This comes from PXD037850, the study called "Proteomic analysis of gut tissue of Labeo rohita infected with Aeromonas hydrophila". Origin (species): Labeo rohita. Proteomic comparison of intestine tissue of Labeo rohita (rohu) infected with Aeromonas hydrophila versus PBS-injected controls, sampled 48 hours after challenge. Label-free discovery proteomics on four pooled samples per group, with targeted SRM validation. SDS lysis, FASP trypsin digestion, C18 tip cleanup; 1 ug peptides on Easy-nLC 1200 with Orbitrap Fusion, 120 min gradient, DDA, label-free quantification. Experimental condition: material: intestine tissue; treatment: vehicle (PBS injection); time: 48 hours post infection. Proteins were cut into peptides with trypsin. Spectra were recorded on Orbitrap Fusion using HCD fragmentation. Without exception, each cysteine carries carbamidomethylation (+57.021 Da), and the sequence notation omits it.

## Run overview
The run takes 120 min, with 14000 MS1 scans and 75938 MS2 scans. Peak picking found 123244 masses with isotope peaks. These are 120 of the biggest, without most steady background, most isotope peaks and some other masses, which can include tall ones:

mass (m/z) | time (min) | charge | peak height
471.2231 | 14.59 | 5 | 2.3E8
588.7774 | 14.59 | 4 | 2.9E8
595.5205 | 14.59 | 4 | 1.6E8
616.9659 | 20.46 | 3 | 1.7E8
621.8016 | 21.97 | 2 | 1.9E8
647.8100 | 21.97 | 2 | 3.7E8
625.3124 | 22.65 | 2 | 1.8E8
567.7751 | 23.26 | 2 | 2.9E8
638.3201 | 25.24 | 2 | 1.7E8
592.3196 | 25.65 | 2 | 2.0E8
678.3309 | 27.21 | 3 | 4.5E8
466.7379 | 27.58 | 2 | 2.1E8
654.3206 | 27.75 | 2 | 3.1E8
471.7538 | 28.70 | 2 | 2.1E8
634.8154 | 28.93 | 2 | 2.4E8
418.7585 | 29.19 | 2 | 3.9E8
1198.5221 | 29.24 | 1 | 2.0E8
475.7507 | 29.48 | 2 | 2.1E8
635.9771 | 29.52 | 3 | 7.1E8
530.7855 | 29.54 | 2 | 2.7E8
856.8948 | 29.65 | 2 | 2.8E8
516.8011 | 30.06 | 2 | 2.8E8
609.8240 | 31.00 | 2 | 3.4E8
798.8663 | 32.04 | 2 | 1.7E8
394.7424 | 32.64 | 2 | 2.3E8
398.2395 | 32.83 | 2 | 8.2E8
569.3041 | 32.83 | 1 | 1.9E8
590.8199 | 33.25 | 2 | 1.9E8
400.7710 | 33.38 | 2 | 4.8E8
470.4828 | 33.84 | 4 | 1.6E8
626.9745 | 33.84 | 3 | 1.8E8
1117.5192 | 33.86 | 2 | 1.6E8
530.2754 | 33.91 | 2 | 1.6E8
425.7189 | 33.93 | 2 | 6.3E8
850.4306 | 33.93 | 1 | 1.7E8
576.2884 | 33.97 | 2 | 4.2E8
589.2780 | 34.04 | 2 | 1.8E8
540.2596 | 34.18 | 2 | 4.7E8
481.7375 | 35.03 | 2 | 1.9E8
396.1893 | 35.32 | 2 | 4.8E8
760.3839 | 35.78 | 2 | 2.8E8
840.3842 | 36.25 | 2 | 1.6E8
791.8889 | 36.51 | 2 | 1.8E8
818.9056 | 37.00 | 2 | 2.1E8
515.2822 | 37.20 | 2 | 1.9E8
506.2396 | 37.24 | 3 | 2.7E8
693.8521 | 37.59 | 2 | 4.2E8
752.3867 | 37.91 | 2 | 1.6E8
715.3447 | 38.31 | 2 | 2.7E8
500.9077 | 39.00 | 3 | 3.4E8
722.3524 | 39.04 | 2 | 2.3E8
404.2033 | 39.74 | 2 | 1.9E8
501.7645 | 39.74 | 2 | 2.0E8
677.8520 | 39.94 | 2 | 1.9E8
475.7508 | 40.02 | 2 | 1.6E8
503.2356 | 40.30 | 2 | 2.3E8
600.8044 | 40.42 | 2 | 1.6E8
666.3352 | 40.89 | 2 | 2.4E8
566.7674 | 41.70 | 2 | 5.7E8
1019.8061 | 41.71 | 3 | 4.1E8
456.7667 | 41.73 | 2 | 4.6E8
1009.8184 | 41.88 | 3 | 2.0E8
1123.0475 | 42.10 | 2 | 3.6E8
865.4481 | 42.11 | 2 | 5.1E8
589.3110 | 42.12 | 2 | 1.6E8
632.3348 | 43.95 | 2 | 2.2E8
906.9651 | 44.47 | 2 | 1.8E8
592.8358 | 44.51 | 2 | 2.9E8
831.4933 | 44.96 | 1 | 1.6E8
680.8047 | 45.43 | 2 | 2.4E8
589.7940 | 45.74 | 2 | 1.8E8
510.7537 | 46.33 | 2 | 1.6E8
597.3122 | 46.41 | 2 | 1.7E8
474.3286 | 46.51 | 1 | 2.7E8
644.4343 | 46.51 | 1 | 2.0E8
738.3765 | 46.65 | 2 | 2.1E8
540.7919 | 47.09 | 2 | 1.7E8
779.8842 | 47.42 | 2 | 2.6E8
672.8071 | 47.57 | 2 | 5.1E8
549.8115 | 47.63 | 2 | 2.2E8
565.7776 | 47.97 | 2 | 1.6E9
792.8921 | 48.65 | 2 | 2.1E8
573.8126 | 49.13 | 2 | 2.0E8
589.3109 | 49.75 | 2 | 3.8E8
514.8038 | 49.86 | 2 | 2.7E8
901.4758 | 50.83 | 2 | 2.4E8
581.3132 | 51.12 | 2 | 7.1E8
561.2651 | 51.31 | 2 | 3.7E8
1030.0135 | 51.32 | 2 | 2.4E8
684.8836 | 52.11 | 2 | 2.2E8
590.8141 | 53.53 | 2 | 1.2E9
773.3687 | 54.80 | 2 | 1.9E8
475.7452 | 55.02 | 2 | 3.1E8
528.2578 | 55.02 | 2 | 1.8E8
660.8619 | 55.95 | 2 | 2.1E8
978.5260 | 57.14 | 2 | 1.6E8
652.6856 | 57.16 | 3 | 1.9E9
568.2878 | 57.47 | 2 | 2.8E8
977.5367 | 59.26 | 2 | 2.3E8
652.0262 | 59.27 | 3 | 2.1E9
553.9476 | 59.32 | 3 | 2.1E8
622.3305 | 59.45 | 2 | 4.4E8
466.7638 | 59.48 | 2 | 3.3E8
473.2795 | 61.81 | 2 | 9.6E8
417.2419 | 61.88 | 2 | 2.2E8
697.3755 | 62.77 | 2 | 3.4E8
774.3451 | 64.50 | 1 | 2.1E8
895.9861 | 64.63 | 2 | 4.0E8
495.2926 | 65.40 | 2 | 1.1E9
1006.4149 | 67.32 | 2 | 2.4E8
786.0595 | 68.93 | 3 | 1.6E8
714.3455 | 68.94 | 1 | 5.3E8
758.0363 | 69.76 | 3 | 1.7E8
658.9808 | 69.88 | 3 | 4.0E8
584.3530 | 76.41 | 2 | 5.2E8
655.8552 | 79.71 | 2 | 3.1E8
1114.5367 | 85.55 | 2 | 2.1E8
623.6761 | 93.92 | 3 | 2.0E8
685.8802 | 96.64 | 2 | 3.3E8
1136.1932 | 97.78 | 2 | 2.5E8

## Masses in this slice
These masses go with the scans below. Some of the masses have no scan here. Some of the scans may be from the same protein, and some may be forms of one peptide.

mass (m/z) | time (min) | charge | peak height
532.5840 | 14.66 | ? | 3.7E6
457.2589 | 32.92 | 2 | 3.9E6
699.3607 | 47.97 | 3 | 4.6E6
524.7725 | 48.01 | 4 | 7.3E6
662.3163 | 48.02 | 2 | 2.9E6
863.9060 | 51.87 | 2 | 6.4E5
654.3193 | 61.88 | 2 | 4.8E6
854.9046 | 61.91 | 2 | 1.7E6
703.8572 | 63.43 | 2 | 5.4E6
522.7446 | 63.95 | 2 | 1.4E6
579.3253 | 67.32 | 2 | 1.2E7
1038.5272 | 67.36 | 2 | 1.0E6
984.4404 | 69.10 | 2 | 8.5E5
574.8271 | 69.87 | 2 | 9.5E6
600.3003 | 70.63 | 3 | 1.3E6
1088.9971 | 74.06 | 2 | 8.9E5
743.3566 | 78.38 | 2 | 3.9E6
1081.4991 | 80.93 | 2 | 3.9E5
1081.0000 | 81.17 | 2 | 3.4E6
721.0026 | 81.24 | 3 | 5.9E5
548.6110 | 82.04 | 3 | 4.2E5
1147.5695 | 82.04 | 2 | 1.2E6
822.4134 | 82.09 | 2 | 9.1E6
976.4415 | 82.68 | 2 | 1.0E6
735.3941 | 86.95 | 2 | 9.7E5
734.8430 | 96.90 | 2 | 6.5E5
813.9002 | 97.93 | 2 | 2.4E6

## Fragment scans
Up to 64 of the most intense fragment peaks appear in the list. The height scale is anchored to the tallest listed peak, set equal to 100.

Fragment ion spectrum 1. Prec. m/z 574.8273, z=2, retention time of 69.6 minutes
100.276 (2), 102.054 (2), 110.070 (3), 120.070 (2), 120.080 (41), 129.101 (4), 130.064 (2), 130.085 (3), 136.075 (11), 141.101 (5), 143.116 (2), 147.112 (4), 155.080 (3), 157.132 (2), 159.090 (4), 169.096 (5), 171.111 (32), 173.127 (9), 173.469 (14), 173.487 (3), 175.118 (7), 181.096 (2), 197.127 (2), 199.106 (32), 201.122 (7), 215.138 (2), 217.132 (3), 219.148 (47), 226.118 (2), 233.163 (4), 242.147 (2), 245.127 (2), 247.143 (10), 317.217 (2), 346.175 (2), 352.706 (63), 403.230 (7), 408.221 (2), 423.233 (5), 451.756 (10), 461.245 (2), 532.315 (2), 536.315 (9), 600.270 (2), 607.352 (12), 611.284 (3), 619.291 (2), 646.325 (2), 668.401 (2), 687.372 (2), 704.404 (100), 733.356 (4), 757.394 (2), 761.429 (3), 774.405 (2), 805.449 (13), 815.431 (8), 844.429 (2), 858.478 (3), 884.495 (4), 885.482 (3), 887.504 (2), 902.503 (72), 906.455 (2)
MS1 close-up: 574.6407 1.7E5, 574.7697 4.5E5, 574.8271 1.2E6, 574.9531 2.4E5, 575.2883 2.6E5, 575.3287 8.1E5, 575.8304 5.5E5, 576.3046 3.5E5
Annotation: 175.12 is y1 | 423.23 is y3 | 536.32 is y4 | 607.35 is y5 | 704.40 is y6 | 352.71 is y6²⁺ | 805.45 is y7 | 403.23 is y7²⁺ | 902.50 is y8 | 451.76 is y8²⁺ | 247.14 is b2 | 687.37 is y6-NH3 | 884.50 is y8-H2O | 885.48 is y8-NH3 | 219.15 is a2 | 141.10 is int(PA-CO) | 169.10 is int(PA) | 171.11 is int(PT-CO) | 181.10 is int(PT-H2O) | 197.13 is int(VP) | 199.11 is int(PT) | 215.14 is int(LT) | 120.08 is imm(F)
First choice: FVPTPALTFR, 0.99

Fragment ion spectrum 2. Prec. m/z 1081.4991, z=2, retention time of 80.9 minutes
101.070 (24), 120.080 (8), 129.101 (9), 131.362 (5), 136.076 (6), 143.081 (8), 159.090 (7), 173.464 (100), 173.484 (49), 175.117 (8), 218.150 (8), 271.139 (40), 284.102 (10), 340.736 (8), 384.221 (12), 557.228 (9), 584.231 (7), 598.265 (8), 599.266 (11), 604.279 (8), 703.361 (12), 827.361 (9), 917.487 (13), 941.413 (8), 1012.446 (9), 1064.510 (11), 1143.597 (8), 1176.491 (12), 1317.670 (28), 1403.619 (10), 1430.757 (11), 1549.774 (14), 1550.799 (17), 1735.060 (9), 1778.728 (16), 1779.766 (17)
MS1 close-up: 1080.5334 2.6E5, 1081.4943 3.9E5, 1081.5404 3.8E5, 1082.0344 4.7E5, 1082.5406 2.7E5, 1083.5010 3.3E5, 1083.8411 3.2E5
Annotation: 175.12 is y1 | 598.27 is y4 | 941.41 is y7 | 1012.45 is y8 | 143.08 is b2 | 271.14 is b3 | 384.22 is b4 | 101.07 is imm(Q) | 136.08 is imm(Y) | 599.27 is y4 M+1
First choice: AAQIPYDVQYADIDYMER via the M+1 peak, 0.60 / AAQIPYDVQ(+0.98)YADIDYMER, 0.30
Either deamidation, or the instrument picked a heavier isotope.

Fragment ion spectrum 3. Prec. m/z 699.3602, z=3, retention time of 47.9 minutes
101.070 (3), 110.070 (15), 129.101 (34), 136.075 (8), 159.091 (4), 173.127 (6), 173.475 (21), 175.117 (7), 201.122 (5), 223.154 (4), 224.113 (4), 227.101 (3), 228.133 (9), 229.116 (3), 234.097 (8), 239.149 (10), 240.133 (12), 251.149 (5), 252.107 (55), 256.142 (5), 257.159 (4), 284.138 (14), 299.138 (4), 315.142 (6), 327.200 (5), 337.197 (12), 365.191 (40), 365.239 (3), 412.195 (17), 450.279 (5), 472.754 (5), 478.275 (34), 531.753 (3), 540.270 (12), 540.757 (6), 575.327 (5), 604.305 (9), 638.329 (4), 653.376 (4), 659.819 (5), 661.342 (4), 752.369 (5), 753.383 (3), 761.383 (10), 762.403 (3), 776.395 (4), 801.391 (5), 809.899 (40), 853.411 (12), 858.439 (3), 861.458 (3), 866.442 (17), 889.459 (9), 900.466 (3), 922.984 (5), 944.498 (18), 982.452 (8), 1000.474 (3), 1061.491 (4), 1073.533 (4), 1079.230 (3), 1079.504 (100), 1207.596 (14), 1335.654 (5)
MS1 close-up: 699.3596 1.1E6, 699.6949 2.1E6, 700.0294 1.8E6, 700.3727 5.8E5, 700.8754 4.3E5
Annotation: 175.12 is y1 | 638.33 is y5 | 752.37 is y6 | 853.41 is y7 | 982.45 is y8 | 1079.50 is y9 | 1207.60 is y10 | 604.31 is y10²⁺ | 1335.65 is y11 | 761.38 is y12²⁺ | 809.90 is y13²⁺ | 866.44 is y14²⁺ | 922.98 is y15²⁺ | 661.34 is y16³⁺ | 252.11 is b3 | 365.19 is b4 | 478.28 is b5 | 575.33 is b6 | 889.46 is b8 | 1061.49 is y9-H2O | 659.82 is y11-NH3²⁺ | 801.39 is y13-NH3²⁺ | 234.10 is b3-H2O | 224.11 is a3 | 337.20 is a4 | 450.28 is a5 | 223.15 is int(HI-CO) | 227.10 is int(PE) | 251.15 is int(HI) | 256.14 is int(PW-CO) | 257.16 is int(QK) | 284.14 is int(PW) | 315.14 is int(WQ) | 412.20 is int(PWQ) | 101.07 is imm(Q) | 110.07 is imm(H) | 159.09 is imm(W)
First choice: GGHILPWQKPETNTQFSR, 0.99

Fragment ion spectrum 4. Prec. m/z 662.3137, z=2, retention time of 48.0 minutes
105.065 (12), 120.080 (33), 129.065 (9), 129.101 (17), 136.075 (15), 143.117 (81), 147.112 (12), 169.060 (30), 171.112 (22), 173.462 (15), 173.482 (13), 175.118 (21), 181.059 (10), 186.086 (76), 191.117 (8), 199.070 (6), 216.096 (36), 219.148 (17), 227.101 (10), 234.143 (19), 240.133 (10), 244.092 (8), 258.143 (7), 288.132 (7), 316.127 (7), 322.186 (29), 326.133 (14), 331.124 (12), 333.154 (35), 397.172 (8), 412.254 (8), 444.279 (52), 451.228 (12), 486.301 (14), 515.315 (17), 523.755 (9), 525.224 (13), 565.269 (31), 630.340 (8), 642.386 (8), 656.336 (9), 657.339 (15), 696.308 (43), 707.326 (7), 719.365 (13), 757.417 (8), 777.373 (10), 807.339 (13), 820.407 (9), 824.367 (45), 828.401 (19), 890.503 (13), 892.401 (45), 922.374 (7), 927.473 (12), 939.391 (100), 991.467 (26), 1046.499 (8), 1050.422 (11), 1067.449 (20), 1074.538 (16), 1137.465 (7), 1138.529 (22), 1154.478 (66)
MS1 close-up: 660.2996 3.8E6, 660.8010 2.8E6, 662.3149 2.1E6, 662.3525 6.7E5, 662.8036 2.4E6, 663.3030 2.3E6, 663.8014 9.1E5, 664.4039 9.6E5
Annotation: 147.11 is y1 | 234.14 is y2 | 444.28 is y4 | 515.32 is y5 | 630.34 is y6 | 777.37 is y7 | 892.40 is y8 | 991.47 is y9 | 1138.53 is y10 | 186.09 is b2 | 333.15 is b3 | 129.10 is y1-H2O | 828.40 is y8-CH4SO | 927.47 is y9-CH4SO | 1074.54 is y10-CH4SO | 169.06 is b2-NH3 | 316.13 is b3-NH3 | 120.08 is imm(F)
First choice: GQFVDM(+15.99)DAPLSK, 0.50 / GQFVDM(+15.99)DAPISK, 0.50
Mass alone cannot separate the I and L versions.
Likely also present: GISQDQMNEFR [z=2] - 171.11 is b2 | 175.12 is y1 | 258.14 is b3 | 322.19 is y2 | 451.23 is y3 | 565.27 is y4 | 696.31 is y5 | 824.37 is y6 | 939.39 is y7 | 1067.45 is y8 | 1154.48 is y9

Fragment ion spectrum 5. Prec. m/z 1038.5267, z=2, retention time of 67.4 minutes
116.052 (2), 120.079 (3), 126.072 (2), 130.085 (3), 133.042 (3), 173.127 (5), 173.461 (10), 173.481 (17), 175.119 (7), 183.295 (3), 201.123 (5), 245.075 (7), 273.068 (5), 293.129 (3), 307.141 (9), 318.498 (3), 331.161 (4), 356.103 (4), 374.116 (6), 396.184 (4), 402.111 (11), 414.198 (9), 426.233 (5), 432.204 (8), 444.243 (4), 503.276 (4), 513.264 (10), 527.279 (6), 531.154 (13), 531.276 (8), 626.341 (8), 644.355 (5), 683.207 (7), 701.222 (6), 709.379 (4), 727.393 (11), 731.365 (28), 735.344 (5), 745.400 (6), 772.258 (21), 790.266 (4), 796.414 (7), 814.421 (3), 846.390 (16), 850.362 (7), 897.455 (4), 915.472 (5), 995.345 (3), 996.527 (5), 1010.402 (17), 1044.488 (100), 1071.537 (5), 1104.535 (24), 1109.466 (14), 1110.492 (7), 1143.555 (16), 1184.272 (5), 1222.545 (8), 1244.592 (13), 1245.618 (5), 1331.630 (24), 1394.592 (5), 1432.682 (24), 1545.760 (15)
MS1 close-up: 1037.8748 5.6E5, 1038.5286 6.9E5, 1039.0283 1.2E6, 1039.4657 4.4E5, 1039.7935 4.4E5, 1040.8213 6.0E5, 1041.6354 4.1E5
Annotation: 175.12 is y1 | 731.37 is y7 | 846.39 is y8 | 1044.49 is y10 | 1143.56 is y11 | 1244.59 is y12 | 1331.63 is y13 | 1432.68 is y14 | 1545.76 is y15 | 201.12 is b2 | 432.20 is b5 | 531.28 is b6 | 644.36 is b7 | 745.40 is b8 | 414.20 is b5-H2O | 513.26 is b6-H2O | 626.34 is b7-H2O | 727.39 is b8-H2O | 814.42 is b9-H2O | 915.47 is b10-H2O | 173.13 is a2 | 503.28 is a6 | 331.16 is int(VSSG)
First choice: TVSSGVLTSTVPTDGLAEADR, 0.99

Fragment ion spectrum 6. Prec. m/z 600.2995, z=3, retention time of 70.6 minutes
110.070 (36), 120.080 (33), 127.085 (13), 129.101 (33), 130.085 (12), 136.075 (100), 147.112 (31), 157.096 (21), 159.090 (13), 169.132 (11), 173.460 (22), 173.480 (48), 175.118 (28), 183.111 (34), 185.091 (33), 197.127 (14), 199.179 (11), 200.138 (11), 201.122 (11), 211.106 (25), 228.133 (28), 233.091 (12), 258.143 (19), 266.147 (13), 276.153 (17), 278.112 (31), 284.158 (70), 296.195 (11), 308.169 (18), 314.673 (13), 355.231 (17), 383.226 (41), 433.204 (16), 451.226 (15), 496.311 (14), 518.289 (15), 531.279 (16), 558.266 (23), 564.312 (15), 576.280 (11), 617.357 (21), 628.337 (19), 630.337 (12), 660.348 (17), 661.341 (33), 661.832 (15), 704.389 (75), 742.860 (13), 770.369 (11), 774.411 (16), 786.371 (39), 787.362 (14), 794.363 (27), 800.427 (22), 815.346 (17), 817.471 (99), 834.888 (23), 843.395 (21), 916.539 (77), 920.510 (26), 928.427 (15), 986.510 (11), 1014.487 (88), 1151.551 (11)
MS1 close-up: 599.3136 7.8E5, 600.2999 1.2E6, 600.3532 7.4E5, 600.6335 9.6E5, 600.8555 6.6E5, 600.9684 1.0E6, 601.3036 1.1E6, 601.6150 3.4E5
Annotation: 147.11 is y1 | 276.15 is y2 | 770.37 is y6 | 1014.49 is y8 | 1151.55 is y9 | 576.28 is y9²⁺ | 742.86 is y12²⁺ | 786.37 is y13²⁺ | 843.40 is y14²⁺ | 228.13 is b2 | 129.10 is y1-H2O | 130.09 is y1-NH3 | 258.14 is y2-H2O | 834.89 is y14-NH3²⁺ | 211.11 is b2-NH3 | 200.14 is a2 | 308.17 is int(GLH) | 110.07 is imm(H) | 120.08 is imm(F) | 136.08 is imm(Y)
First choice: LNSYGLHPFYMSLEK, 0.99

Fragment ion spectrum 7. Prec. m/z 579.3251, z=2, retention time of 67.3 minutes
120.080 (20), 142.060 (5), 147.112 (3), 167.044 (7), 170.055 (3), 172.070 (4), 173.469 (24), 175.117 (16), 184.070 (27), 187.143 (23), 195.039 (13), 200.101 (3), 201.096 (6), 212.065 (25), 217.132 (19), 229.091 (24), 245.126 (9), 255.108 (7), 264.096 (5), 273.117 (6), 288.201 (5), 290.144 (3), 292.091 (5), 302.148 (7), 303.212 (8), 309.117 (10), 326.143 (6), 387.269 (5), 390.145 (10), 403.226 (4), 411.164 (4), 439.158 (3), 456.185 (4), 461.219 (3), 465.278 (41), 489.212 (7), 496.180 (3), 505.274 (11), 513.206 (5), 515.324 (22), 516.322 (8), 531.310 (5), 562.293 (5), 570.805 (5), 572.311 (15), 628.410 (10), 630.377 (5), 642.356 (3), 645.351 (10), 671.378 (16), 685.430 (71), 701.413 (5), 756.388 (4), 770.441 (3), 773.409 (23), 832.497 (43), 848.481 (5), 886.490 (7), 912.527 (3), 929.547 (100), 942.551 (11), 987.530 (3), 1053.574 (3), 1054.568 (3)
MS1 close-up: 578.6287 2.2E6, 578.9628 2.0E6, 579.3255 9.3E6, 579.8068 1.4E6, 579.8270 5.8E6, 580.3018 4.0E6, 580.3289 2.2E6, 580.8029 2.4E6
Annotation: 175.12 is y1 | 288.20 is y2 | 387.27 is y3 | 515.32 is y4 | 628.41 is y5 | 685.43 is y6 | 832.50 is y7 | 929.55 is y8 | 465.28 is y8²⁺ | 229.09 is b2 | 326.14 is b3 | 912.53 is y8-NH3 | 212.07 is b2-NH3 | 309.12 is b3-NH3 | 456.19 is b4-NH3 | 513.21 is b5-NH3 | 201.10 is a2 | 570.81 is parent-NH3²⁺ | 217.13 is int(PF-CO) | 245.13 is int(PF) | 302.15 is int(PFG) | 642.36 is int(PFGIQV) | 120.08 is imm(F)
First choice: NNPFGIQVIR, 0.99

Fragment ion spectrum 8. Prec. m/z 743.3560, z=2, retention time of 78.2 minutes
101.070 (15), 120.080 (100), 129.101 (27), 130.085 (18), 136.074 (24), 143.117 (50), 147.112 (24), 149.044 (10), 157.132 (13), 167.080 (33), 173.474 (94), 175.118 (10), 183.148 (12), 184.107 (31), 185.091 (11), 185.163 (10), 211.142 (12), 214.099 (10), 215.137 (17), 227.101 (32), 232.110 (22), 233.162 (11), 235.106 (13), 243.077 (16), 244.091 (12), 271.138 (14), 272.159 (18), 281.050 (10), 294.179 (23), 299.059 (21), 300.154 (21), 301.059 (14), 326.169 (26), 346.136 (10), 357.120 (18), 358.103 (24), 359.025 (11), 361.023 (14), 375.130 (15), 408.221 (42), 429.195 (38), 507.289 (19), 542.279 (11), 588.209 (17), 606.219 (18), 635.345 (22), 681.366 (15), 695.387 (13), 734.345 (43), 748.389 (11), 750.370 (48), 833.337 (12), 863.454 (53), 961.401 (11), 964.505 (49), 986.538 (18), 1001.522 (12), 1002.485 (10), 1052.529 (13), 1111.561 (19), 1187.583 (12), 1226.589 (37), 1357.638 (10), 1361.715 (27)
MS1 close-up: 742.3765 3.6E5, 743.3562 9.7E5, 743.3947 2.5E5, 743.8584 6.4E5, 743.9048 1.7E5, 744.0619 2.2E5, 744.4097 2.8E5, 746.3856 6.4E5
Annotation: 147.11 is y1 | 294.18 is y2 | 408.22 is y3 | 507.29 is y4 | 635.35 is y5 | 750.37 is y6 | 863.45 is y7 | 964.51 is y8 | 1111.56 is y9 | 1226.59 is y10 | 1357.64 is y11 | 375.13 is b3 | 129.10 is y1-H2O | 130.09 is y1-NH3 | 243.08 is b2-NH3 | 357.12 is b3-H2O | 358.10 is b3-NH3 | 606.22 is b5-NH3 | 833.34 is b7-H2O | 961.40 is b8-H2O | 101.07 is a1 | 232.11 is a2 | 734.35 is parent-H2O²⁺ | 215.14 is int(TL) | 244.09 is int(DQ) | 120.08 is imm(F)
First choice: QMDFTLDQVNFK, 0.99

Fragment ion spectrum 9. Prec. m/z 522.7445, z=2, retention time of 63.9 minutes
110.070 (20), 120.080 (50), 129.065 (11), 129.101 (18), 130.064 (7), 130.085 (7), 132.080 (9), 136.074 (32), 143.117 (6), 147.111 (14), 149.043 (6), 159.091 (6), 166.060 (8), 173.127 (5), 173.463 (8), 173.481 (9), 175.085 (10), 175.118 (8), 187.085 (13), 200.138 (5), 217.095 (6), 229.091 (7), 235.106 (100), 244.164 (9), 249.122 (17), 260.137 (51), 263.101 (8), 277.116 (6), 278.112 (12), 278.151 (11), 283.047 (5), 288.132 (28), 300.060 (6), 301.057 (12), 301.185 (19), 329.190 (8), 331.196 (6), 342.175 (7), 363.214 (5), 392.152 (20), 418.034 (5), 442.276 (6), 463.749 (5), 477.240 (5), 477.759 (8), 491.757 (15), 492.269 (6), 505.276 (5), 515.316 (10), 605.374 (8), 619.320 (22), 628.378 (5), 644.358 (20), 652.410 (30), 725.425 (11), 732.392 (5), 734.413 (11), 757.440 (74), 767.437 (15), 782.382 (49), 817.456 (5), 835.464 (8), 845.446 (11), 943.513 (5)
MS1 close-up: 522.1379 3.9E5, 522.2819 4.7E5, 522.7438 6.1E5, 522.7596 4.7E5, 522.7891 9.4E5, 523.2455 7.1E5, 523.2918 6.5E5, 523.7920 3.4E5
Annotation: 147.11 is y1 | 278.15 is y2 | 505.28 is y4 | 619.32 is y5 | 782.38 is y6 | 263.10 is b2 | 129.10 is y1-H2O | 130.09 is y1-NH3 | 235.11 is a2 | 342.18 is int(NNI) | 392.15 is int(YNN) | 120.08 is imm(F) | 136.07 is imm(Y)
First choice: DFYNNIMK, 0.99
Likely also present: TWLETIGPK [z=2] - 244.16 is y2 | 288.13 is b2 | 301.19 is y3 | 515.32 is y5 | 644.36 is y6 | 757.44 is y7 | 943.51 is y8

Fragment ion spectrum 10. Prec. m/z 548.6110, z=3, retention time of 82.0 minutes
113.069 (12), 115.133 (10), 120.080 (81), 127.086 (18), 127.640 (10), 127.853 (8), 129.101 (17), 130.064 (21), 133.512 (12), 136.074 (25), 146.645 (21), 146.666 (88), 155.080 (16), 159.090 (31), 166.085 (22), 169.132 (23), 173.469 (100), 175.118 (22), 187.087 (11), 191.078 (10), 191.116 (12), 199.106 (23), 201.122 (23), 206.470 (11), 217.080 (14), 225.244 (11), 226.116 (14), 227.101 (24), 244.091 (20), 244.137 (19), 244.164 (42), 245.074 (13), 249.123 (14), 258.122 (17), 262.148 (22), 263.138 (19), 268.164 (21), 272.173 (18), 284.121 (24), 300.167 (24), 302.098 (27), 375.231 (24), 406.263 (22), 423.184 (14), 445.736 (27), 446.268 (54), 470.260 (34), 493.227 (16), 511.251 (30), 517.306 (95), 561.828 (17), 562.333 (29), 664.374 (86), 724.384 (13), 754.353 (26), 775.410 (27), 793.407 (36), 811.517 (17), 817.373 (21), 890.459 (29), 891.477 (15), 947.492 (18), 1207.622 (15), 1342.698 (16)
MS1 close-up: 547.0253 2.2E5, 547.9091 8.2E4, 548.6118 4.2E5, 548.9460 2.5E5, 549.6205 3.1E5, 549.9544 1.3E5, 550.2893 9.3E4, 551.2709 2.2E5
Annotation: 175.12 is y1 | 262.15 is y2 | 375.23 is y3 | 446.27 is y4 | 517.31 is y5 | 664.37 is y6 | 793.41 is y7 | 890.46 is y8 | 445.74 is y8²⁺ | 947.49 is y9 | 244.09 is b2 | 511.25 is b5 | 754.35 is b7 | 244.14 is y2-H2O | 775.41 is y7-H2O | 423.18 is b4-NH3 | 127.09 is int(GP-CO) | 155.08 is int(GP) | 199.11 is int(PE-CO) | 201.12 is int(IS) | 227.10 is int(PE) | 258.12 is int(AW) | 268.16 is int(PVA) | 284.12 is int(GPE) | 120.08 is imm(F) | 159.09 is imm(W)
First choice: QDPVAWGPEFAAISR, 0.99

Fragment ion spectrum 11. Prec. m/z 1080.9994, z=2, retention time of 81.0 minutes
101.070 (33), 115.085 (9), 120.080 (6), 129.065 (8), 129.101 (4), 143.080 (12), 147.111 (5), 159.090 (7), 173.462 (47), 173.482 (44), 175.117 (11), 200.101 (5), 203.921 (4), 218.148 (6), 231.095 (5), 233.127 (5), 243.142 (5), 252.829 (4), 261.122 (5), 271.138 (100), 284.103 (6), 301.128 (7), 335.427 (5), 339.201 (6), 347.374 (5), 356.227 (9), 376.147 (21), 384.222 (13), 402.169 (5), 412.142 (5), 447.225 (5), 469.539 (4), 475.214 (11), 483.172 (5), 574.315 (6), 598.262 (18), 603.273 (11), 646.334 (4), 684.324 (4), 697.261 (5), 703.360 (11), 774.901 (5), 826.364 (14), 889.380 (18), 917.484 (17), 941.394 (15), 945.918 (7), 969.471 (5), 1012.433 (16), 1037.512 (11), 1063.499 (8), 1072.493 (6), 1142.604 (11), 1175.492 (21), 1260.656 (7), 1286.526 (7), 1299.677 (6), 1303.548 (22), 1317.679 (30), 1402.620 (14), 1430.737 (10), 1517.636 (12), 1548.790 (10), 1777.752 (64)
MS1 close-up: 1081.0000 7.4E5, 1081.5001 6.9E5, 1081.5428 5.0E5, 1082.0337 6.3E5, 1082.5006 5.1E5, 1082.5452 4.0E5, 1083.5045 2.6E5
Annotation: 175.12 is y1 | 598.26 is y4 | 826.36 is y6 | 941.39 is y7 | 1012.43 is y8 | 1175.49 is y9 | 1303.55 is y10 | 1402.62 is y11 | 1517.64 is y12 | 1777.75 is y14 | 889.38 is y14²⁺ | 945.92 is y15²⁺ | 143.08 is b2 | 271.14 is b3 | 384.22 is b4 | 1286.53 is y10-NH3 | 969.47 is b9-NH3 | 115.09 is a2 | 243.14 is a3 | 356.23 is a4 | 200.10 is int(AQ) | 233.13 is int(PY-CO) | 261.12 is int(PY) | 339.20 is int(QIP) | 376.15 is int(PYD) | 475.21 is int(PYDV) | 603.27 is int(PYDVQ) | 101.07 is imm(Q)
First choice: AAQIPYDVQYADIDYMER, 0.99
Likely also present: WNTDNTLGTEITLEDQLAK [z=2] - 147.11 is y1 | 218.15 is y2 | 301.13 is b2 | 574.32 is y5 | 703.36 is y6 | 917.48 is y8 | 1260.66 is y11 | 1317.68 is y12

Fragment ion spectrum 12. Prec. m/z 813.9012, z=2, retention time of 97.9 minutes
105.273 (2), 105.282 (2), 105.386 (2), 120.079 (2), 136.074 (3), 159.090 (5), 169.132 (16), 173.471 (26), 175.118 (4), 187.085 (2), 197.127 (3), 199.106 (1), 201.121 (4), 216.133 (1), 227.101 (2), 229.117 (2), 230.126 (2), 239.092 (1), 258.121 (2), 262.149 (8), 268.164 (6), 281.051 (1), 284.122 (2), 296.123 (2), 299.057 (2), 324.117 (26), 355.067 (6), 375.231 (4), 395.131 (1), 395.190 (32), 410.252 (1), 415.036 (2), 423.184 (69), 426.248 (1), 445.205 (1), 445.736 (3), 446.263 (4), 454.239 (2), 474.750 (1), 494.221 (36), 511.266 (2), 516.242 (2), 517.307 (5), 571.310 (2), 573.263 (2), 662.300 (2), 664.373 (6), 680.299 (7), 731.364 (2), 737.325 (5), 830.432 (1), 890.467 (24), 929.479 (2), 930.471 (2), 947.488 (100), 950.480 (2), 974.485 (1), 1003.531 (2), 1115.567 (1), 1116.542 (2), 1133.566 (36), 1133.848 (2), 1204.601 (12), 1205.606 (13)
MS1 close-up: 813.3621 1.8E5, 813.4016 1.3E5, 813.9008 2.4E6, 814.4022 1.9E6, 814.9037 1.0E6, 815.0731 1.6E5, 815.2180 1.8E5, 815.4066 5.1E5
Relative to scan 10, the neutral mass is about 17.02 Da lighter. Shared peaks include scan 10's y1, y2, y3, y5, y6, y8, y8²⁺ and y9. Shifted by that mass: scan 10's b5 to 494.22, b7 to 737.33.
Annotation: 175.12 is y1 | 262.15 is y2 | 375.23 is y3 | 517.31 is y5 | 664.37 is y6 | 890.47 is y8 | 445.74 is y8²⁺ | 947.49 is y9 | 1133.57 is y10 | 1204.60 is y11 | 324.12 is b3 | 423.18 is b4 | 494.22 is b5 | 680.30 is b6 | 737.33 is b7 | 929.48 is y9-H2O | 1116.54 is y10-NH3 | 296.12 is a3 | 395.19 is a4 | 169.13 is int(PV-CO) | 197.13 is int(PV) | 199.11 is int(PE-CO) | 201.12 is int(IS) | 227.10 is int(PE) | 230.13 is int(AW-CO) | 258.12 is int(AW) | 268.16 is int(PVA) | 284.12 is int(GPE) | 445.21 is int(PEFA) | 454.24 is int(PVAW) | 511.27 is int(PVAWG) | 516.24 is int(PEFAA) | 120.08 is imm(F) | 159.09 is imm(W) | 1205.61 is y11 M+1
First choice: (-17.03)-QDPVAWGPEFAAISR, 0.99

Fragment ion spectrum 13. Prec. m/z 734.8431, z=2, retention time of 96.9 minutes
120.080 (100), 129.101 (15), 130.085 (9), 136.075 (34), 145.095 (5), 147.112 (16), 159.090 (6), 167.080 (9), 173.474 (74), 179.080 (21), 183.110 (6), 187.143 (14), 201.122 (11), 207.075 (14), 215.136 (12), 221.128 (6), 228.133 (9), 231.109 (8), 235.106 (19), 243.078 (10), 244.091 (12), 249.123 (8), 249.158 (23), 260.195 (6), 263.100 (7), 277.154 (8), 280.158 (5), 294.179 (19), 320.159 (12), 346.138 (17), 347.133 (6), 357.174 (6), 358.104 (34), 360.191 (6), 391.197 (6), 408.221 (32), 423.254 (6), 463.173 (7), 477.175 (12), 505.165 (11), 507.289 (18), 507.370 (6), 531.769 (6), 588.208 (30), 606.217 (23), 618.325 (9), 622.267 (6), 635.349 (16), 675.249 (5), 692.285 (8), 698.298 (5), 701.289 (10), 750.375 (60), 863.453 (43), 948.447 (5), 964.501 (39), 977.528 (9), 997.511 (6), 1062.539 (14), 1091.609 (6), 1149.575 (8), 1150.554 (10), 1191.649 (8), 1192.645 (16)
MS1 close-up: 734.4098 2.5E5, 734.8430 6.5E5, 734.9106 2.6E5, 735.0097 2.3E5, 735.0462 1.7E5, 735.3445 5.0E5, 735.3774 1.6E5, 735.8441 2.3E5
Compared with scan 8, this peptide measures about 17.03 Da lighter. Shared peaks include that scan's y1, y2, y3, y4, y5, y6, y7 and y8. Shifted by that mass: that scan's b3 to 358.10.
Annotation: 147.11 is y1 | 294.18 is y2 | 408.22 is y3 | 507.29 is y4 | 635.35 is y5 | 750.38 is y6 | 863.45 is y7 | 964.50 is y8 | 243.08 is b2 | 358.10 is b3 | 606.22 is b5 | 129.10 is y1-H2O | 130.09 is y1-NH3 | 277.15 is y2-NH3 | 391.20 is y3-NH3 | 618.33 is y5-NH3 | 588.21 is b5-H2O | 701.29 is b6-H2O | 187.14 is int(TL-CO) | 215.14 is int(TL) | 221.13 is int(FT-CO) | 228.13 is int(QV) | 231.11 is int(FT-H2O) | 235.11 is int(DF-CO) | 244.09 is int(DQ) | 249.12 is int(FT) | 263.10 is int(DF) | 357.17 is int(LDQ) | 120.08 is imm(F)
First choice: (-17.03)-QMDFTLDQVNFK, 0.99

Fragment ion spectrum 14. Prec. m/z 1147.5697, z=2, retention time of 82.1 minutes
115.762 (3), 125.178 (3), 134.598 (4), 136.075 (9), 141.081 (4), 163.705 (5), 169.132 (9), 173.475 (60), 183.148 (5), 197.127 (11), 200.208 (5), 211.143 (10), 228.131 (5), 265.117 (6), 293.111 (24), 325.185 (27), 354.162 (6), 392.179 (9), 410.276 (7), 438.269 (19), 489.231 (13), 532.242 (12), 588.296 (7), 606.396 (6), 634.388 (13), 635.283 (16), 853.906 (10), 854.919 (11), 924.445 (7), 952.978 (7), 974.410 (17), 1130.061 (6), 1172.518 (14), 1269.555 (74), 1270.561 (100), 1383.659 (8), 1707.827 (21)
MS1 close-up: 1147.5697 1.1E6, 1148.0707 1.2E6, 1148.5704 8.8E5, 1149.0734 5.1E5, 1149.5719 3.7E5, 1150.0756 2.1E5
Annotation: 532.24 is y4 | 974.41 is y8 | 1172.52 is y10 | 1269.56 is y11 | 635.28 is y11²⁺ | 853.91 is y15²⁺ | 293.11 is b2 | 392.18 is b3 | 489.23 is b4 | 588.30 is b5 | 265.12 is a2 | 325.19 is int(PLN) | 438.27 is int(PLNL) | 634.39 is int(PVPLNL) | 136.08 is imm(Y) | 1270.56 is y11 M+1
First choice: YEVPVPLNLPPTPETDENNR, 0.90

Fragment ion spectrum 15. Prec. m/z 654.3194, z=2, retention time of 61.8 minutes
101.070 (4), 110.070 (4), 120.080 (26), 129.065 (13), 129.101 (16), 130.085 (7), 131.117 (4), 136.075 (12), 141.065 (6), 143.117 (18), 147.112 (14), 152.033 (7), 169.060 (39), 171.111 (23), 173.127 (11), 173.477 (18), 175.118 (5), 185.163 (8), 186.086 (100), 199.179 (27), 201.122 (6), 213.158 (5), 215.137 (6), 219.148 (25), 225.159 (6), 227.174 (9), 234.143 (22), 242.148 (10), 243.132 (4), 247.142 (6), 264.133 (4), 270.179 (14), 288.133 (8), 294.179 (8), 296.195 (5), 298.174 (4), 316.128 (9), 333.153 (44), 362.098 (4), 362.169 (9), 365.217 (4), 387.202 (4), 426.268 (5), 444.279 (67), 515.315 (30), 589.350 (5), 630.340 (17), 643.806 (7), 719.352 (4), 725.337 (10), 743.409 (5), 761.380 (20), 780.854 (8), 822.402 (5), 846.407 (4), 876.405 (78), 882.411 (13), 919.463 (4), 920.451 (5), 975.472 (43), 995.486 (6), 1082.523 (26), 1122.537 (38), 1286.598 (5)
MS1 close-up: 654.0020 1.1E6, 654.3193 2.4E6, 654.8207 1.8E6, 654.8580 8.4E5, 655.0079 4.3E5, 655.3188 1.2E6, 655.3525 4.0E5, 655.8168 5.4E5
Annotation: 147.11 is y1 | 234.14 is y2 | 444.28 is y4 | 515.32 is y5 | 630.34 is y6 | 761.38 is y7 | 876.41 is y8 | 975.47 is y9 | 1122.54 is y10 | 186.09 is b2 | 333.15 is b3 | 129.10 is y1-H2O | 130.09 is y1-NH3 | 426.27 is y4-H2O | 169.06 is b2-NH3 | 316.13 is b3-NH3 | 173.13 is int(LS-CO) | 201.12 is int(LS) | 219.15 is int(FV-CO) | 247.14 is int(FV) | 298.17 is int(PLS) | 362.10 is int(DMD) | 362.17 is int(FVD) | 101.07 is imm(Q) | 120.08 is imm(F)
First choice: GQFVDMDAPLSK, 0.50 / GQFVDMDAPISK, 0.50
Mass alone cannot separate the I and L versions.

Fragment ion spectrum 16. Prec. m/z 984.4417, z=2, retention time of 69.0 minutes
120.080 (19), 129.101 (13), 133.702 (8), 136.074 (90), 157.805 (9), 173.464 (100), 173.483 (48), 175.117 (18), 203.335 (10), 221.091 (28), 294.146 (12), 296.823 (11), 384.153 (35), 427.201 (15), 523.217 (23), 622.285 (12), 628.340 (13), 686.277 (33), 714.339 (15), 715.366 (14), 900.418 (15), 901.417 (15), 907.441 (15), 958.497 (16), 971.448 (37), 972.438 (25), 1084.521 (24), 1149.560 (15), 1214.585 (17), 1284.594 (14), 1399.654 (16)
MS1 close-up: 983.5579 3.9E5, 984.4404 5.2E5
Annotation: 294.15 is y2 | 523.22 is y4 | 686.28 is y5 | 900.42 is y7 | 971.45 is y8 | 1084.52 is y9 | 1284.59 is y11 | 1399.65 is y12 | 221.09 is b2 | 384.15 is b3 | 129.10 is y1-H2O | 907.44 is y8-CH4SO | 136.07 is imm(Y) | 901.42 is y7 M+1
First choice: YGYANDAEIATLYNDM(+15.99)K, 0.99

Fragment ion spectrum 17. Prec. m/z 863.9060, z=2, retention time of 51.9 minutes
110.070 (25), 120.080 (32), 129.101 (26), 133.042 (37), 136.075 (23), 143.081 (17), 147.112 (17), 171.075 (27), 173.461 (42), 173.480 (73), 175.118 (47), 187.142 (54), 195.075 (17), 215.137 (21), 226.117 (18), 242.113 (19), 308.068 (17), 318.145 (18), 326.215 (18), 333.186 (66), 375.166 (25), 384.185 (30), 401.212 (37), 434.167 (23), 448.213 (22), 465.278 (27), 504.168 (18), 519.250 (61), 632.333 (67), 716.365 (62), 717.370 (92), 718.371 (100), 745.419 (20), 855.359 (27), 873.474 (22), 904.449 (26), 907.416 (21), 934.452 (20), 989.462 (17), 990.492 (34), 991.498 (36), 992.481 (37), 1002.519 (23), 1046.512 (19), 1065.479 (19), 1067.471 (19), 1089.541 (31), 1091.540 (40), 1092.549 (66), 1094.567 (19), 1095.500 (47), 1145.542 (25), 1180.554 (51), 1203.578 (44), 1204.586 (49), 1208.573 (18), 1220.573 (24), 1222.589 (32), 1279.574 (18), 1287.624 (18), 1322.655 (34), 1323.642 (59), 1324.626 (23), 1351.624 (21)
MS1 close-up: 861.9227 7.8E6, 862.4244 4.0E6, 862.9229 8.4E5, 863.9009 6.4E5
Annotation: 175.12 is y1 | 333.19 is y3 | 448.21 is y4 | 519.25 is y5 | 632.33 is y6 | 745.42 is y7 | 873.47 is y8 | 1002.52 is y9 | 1089.54 is y10 | 1203.58 is y11 | 215.14 is b2 | 375.17 is b3 | 187.14 is a2 | 133.04 is imm(C(cam)) | 1204.59 is y11 M+1
First choice: TICM(+15.99)NSEQILADGTR via the M+2 peak, 0.70 / TLCM(+15.99)NSEQILADGTR via the M+2 peak, 0.25
Mass alone cannot separate the I and L versions.

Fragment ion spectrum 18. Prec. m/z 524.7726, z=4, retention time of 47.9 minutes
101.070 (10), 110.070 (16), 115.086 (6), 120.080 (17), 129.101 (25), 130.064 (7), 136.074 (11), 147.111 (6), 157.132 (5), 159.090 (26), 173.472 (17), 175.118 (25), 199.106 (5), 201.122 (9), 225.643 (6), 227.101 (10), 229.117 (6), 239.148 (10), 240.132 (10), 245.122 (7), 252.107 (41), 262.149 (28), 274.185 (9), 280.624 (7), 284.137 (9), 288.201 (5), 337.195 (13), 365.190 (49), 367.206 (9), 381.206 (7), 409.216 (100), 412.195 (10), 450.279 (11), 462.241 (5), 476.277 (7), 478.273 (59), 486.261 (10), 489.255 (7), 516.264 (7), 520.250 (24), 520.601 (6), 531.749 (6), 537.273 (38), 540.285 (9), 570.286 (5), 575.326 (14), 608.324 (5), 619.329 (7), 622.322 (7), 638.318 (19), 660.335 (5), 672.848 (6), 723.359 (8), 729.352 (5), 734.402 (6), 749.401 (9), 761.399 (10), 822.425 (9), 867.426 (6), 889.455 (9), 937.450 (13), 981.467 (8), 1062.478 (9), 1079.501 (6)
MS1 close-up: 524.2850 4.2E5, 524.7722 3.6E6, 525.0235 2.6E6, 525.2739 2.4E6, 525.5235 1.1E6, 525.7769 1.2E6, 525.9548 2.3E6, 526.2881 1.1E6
The same neutral mass as scan 3, in a different charge state and at about the same time. The peaks in common include that scan's b3, b4, b5, b6, b8, y1, y5 and y9.
Annotation: 175.12 is y1 | 262.15 is y2 | 409.22 is y3 | 537.27 is y4 | 638.32 is y5 | 1079.50 is y9 | 252.11 is b3 | 365.19 is b4 | 478.27 is b5 | 575.33 is b6 | 761.40 is b7 | 381.21 is b7²⁺ | 889.46 is b8 | 622.32 is b11²⁺ | 672.85 is b12²⁺ | 520.60 is b14³⁺ | 245.12 is y2-NH3 | 520.25 is y4-NH3 | 1062.48 is y9-NH3 | 337.20 is a4 | 450.28 is a5 | 199.11 is int(PE-CO) | 227.10 is int(PE) | 284.14 is int(PW) | 412.20 is int(PWQ) | 540.29 is int(PWQK) | 101.07 is imm(Q) | 110.07 is imm(H) | 120.08 is imm(F) | 159.09 is imm(W)
First choice: GGHILPWQKPETNTQFSR, 0.99

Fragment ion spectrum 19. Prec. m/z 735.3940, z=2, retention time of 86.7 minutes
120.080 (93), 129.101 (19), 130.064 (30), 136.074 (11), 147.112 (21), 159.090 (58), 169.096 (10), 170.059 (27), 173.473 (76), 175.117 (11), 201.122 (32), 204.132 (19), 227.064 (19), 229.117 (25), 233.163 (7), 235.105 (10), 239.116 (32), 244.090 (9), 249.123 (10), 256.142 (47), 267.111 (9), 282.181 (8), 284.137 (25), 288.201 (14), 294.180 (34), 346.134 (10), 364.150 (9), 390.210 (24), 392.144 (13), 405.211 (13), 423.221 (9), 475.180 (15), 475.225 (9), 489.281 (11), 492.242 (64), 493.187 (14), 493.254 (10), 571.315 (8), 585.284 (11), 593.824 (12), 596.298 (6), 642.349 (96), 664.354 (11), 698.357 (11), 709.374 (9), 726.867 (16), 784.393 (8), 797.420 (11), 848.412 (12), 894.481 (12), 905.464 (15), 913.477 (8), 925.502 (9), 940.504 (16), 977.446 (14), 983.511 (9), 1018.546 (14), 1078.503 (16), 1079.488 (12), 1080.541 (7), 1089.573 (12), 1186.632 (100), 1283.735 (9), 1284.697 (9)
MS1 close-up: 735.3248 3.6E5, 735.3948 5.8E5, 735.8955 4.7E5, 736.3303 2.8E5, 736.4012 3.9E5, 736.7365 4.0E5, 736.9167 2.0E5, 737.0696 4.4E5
Annotation: 147.11 is y1 | 204.13 is y2 | 390.21 is y3 | 489.28 is y4 | 905.46 is y8 | 1018.55 is y9 | 1089.57 is y10 | 1186.63 is y11 | 593.82 is y11²⁺ | 642.35 is y12²⁺ | 284.14 is b2 | 129.10 is y1-H2O | 256.14 is a2 | 726.87 is parent-NH3²⁺ | 282.18 is int(PAL) | 585.28 is int(PALSSE) | 159.09 is imm(W)
First choice: WPPALSSEIVWGK, 0.99

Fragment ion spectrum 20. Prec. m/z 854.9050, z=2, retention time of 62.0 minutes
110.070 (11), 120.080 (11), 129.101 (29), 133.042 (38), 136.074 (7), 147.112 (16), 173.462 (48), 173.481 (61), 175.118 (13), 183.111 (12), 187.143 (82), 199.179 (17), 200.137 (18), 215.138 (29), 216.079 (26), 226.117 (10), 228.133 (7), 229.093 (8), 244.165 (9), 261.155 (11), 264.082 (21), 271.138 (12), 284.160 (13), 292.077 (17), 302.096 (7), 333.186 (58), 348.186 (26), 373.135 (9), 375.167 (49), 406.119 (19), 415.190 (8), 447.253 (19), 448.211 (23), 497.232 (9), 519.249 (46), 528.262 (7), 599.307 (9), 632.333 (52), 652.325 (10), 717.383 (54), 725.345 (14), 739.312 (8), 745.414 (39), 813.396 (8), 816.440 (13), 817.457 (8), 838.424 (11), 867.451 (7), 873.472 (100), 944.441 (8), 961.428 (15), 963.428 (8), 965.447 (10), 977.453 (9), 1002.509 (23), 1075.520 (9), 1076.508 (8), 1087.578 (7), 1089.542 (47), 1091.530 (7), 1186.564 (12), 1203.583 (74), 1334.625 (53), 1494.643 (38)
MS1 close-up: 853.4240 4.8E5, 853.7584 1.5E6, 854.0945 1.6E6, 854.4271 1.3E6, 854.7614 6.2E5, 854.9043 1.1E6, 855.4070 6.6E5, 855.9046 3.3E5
Annotation: 175.12 is y1 | 333.19 is y3 | 448.21 is y4 | 519.25 is y5 | 632.33 is y6 | 745.41 is y7 | 873.47 is y8 | 1002.51 is y9 | 1089.54 is y10 | 1203.58 is y11 | 1334.63 is y12 | 1494.64 is y13 | 215.14 is b2 | 375.17 is b3 | 1186.56 is y11-NH3 | 739.31 is y13-NH3²⁺ | 187.14 is a2 | 264.08 is int(CM-CO) | 292.08 is int(CM) | 406.12 is int(CMN) | 133.04 is imm(C(cam))
First choice: TICMNSEQILADGTR, 0.50 / TLCMNSEQILADGTR, 0.50
Mass alone cannot separate the I and L versions.

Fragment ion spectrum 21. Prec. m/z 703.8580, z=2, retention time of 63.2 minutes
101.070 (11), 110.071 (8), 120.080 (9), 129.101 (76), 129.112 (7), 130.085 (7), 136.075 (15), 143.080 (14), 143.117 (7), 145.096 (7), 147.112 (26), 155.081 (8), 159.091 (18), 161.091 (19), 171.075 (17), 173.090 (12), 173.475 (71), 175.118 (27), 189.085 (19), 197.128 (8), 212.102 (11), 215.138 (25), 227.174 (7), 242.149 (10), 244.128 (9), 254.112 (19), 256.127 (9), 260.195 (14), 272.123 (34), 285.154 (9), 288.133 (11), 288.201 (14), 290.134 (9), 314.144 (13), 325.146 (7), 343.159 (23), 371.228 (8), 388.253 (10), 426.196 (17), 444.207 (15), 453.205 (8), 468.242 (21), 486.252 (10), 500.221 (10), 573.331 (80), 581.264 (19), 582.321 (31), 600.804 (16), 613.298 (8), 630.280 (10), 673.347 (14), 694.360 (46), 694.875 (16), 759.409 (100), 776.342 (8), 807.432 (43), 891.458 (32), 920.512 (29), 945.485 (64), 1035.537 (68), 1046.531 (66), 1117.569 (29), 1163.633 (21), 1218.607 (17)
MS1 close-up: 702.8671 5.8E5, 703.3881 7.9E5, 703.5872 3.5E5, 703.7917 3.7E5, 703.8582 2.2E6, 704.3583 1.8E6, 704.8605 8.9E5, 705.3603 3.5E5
Annotation: 147.11 is y1 | 260.20 is y2 | 388.25 is y3 | 573.33 is y5 | 759.41 is y6 | 945.49 is y7 | 1046.53 is y8 | 1117.57 is y9 | 1218.61 is y10 | 189.09 is b2 | 290.13 is b3 | 129.10 is y1-H2O | 130.09 is y1-NH3 | 371.23 is y3-NH3 | 600.80 is y10-H2O²⁺ | 171.08 is b2-H2O | 272.12 is b3-H2O | 343.16 is b4-H2O | 444.21 is b5-H2O | 630.28 is b6-H2O | 161.09 is a2 | 145.10 is int(TA-CO) | 155.08 is int(TA-H2O) | 173.09 is int(TA) | 242.15 is int(QI) | 288.13 is int(TW) | 314.14 is int(GQQ) | 500.22 is int(WGQQ) | 101.07 is imm(Q) | 159.09 is imm(W)
First choice: TSTATWWGQQIK, 0.99

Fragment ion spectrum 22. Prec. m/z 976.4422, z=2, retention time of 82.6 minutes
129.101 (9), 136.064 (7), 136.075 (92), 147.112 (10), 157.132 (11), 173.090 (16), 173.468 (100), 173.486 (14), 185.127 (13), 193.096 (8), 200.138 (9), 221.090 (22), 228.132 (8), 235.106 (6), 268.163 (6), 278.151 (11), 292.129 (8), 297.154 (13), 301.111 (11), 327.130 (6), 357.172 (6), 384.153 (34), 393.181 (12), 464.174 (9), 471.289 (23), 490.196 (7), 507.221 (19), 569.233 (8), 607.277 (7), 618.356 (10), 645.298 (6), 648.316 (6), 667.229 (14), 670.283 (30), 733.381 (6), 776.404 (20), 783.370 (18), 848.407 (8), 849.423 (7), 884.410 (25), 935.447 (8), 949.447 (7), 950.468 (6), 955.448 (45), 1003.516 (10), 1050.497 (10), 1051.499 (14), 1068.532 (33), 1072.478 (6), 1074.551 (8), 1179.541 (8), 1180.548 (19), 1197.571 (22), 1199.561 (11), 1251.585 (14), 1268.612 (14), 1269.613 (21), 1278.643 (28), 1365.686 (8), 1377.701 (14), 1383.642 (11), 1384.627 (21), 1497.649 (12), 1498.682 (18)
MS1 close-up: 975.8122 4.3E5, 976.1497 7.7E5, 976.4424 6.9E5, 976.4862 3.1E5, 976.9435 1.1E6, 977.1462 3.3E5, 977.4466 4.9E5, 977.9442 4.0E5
Relative to scan 16, the neutral mass is about 16.00 Da lighter. The peaks in common include scan 16's b2 and b3. Moved by the same mass: that scan's y2 to 278.15, y4 to 507.22, y5 to 670.28, y7 to 884.41, y8 to 955.45.
Annotation: 147.11 is y1 | 278.15 is y2 | 393.18 is y3 | 507.22 is y4 | 670.28 is y5 | 783.37 is y6 | 884.41 is y7 | 955.45 is y8 | 1068.53 is y9 | 1197.57 is y10 | 1268.61 is y11 | 1383.64 is y12 | 221.09 is b2 | 384.15 is b3 | 569.23 is b5 | 129.10 is y1-H2O | 490.20 is y4-NH3 | 1051.50 is y9-NH3 | 1180.55 is y10-NH3 | 1251.59 is y11-NH3 | 667.23 is b6-NH3 | 193.10 is a2 | 157.13 is int(IA-CO) | 173.09 is int(AT) | 185.13 is int(IA) | 235.11 is int(YA) | 292.13 is int(GYA) | 301.11 is int(AND) | 464.17 is int(YAND) | 136.08 is imm(Y) | 1269.61 is y11 M+1
First choice: YGYANDAEIATLYNDMK, 0.99

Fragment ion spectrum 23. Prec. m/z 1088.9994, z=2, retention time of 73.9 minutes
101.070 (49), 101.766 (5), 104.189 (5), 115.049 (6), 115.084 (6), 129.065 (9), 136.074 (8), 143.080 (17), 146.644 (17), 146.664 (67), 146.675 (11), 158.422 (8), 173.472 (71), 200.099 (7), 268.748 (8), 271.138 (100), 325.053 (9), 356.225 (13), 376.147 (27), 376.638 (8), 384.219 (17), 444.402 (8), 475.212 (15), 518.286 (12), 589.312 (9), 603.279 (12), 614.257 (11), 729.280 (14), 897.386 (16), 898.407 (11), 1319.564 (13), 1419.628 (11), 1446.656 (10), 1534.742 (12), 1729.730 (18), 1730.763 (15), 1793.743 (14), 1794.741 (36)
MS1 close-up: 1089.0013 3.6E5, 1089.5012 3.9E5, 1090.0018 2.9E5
Against scan 11, this peptide measures about 16.00 Da heavier. Recurring here: scan 11's b2, b3 and b4. Shifted by that mass, divided by the ion's charge: scan 11's y4 to 614.26, y10 to 1319.56, y14 to 1793.74, y14²⁺ to 897.39.
Annotation: 614.26 is y4 | 729.28 is y5 | 1319.56 is y10 | 1793.74 is y14 | 897.39 is y14²⁺ | 143.08 is b2 | 271.14 is b3 | 384.22 is b4 | 115.08 is a2 | 356.23 is a4 | 376.15 is int(PYD) | 475.21 is int(PYDV) | 101.07 is imm(Q) | 136.07 is imm(Y)
First choice: AAQIPYDVQYADIDYM(+15.99)ER, 0.90

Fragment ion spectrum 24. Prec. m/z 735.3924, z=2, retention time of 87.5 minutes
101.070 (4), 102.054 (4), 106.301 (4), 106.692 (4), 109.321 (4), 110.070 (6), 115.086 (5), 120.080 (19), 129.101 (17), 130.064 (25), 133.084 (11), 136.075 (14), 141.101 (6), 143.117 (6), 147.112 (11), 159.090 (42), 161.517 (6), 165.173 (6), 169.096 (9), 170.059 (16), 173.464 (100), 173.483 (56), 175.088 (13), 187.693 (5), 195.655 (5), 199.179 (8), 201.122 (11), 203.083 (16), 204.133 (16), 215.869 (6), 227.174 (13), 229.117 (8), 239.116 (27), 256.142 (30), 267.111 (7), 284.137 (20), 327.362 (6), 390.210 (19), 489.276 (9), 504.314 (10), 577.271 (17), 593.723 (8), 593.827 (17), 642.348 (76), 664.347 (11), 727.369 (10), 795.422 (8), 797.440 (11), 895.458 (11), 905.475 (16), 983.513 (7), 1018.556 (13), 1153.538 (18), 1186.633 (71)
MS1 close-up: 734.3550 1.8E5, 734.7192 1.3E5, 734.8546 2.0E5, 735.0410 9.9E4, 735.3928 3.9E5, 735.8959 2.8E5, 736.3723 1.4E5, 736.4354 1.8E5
The same precursor as scan 19. Recurring here: scan 19's y2, y3, y4, y8, y9, y11, y11²⁺ and y12²⁺.
Annotation: 147.11 is y1 | 204.13 is y2 | 390.21 is y3 | 489.28 is y4 | 905.48 is y8 | 1018.56 is y9 | 1186.63 is y11 | 593.83 is y11²⁺ | 642.35 is y12²⁺ | 284.14 is b2 | 129.10 is y1-H2O | 256.14 is a2 | 102.05 is imm(E) | 159.09 is imm(W)
First choice: WPPALSSEIVWGK, 0.99

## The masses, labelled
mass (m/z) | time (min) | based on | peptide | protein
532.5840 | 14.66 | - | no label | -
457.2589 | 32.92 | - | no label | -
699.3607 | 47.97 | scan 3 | GGHILPWQKPETNTQFSR | alpha-glucosidase (A0A498MAV4)
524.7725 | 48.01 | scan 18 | GGHILPWQKPETNTQFSR | alpha-glucosidase (A0A498MAV4)
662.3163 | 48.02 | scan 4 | GQFVDM(+15.99)DAPLSK (I or L uncertain) | alpha-glucosidase (A0A498MAV4)
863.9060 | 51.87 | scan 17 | TICM(+15.99)NSEQILADGTR via the M+2 peak (I or L uncertain) | alpha-glucosidase (A0A498MAV4)
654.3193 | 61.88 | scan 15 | GQFVDMDAPLSK (I or L uncertain) | alpha-glucosidase (A0A498MAV4)
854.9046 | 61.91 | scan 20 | TICMNSEQILADGTR (I or L uncertain) | alpha-glucosidase (A0A498MAV4)
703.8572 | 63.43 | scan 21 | TSTATWWGQQIK | alpha-glucosidase (A0A498MAV4)
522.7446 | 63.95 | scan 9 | DFYNNIMK | alpha-glucosidase (A0A498MAV4)
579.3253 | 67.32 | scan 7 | NNPFGIQVIR | alpha-glucosidase (A0A498MAV4)
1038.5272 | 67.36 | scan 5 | TVSSGVLTSTVPTDGLAEADR | alpha-glucosidase (A0A498MAV4) (or a close relative)
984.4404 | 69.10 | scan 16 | YGYANDAEIATLYNDM(+15.99)K | alpha-glucosidase (A0A498MAV4)
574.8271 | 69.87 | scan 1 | FVPTPALTFR | alpha-glucosidase (A0A498MAV4)
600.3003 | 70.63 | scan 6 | LNSYGLHPFYMSLEK | alpha-glucosidase (A0A498MAV4)
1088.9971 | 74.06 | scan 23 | AAQIPYDVQYADIDYM(+15.99)ER | alpha-glucosidase (A0A498MAV4)
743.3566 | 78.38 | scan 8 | QMDFTLDQVNFK | alpha-glucosidase (A0A498MAV4)
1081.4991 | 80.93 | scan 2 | AAQIPYDVQYADIDYMER via the M+1 peak (uncertain) | alpha-glucosidase (A0A498MAV4)
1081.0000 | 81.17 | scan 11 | AAQIPYDVQYADIDYMER | alpha-glucosidase (A0A498MAV4)
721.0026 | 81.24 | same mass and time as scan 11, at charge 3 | AAQIPYDVQYADIDYMER | alpha-glucosidase (A0A498MAV4)
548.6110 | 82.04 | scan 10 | QDPVAWGPEFAAISR | alpha-glucosidase (A0A498MAV4)
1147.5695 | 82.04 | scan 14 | YEVPVPLNLPPTPETDENNR | alpha-glucosidase (A0A498MAV4)
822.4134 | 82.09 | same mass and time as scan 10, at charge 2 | QDPVAWGPEFAAISR | alpha-glucosidase (A0A498MAV4)
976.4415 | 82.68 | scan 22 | YGYANDAEIATLYNDMK | alpha-glucosidase (A0A498MAV4)
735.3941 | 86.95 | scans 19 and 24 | WPPALSSEIVWGK | alpha-glucosidase (A0A498MAV4)
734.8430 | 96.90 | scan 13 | (-17.03)-QMDFTLDQVNFK | alpha-glucosidase (A0A498MAV4)
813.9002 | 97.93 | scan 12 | (-17.03)-QDPVAWGPEFAAISR | alpha-glucosidase (A0A498MAV4)

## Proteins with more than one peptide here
- Scans 1, 2, 3, 4, 5, 6, 7, 8, 9, 10, 11, 12, 13, 14, 15, 16, 17, 18, 19, 20, 21, 22, 23 and 24: 15 peptides of alpha-glucosidase (ROHU_027176, A0A498MAV4). These scans cover residues 1021-1040, 1048-1057, 1123-1137, 1156-1165, 1210-1256, 1304-1316, 1351-1370, 1419-1433, 1550-1564, 1634-1645, 1652-1669 and 1711-1731 of its 1794 residues. 1 of the peptides could also come from a close relative.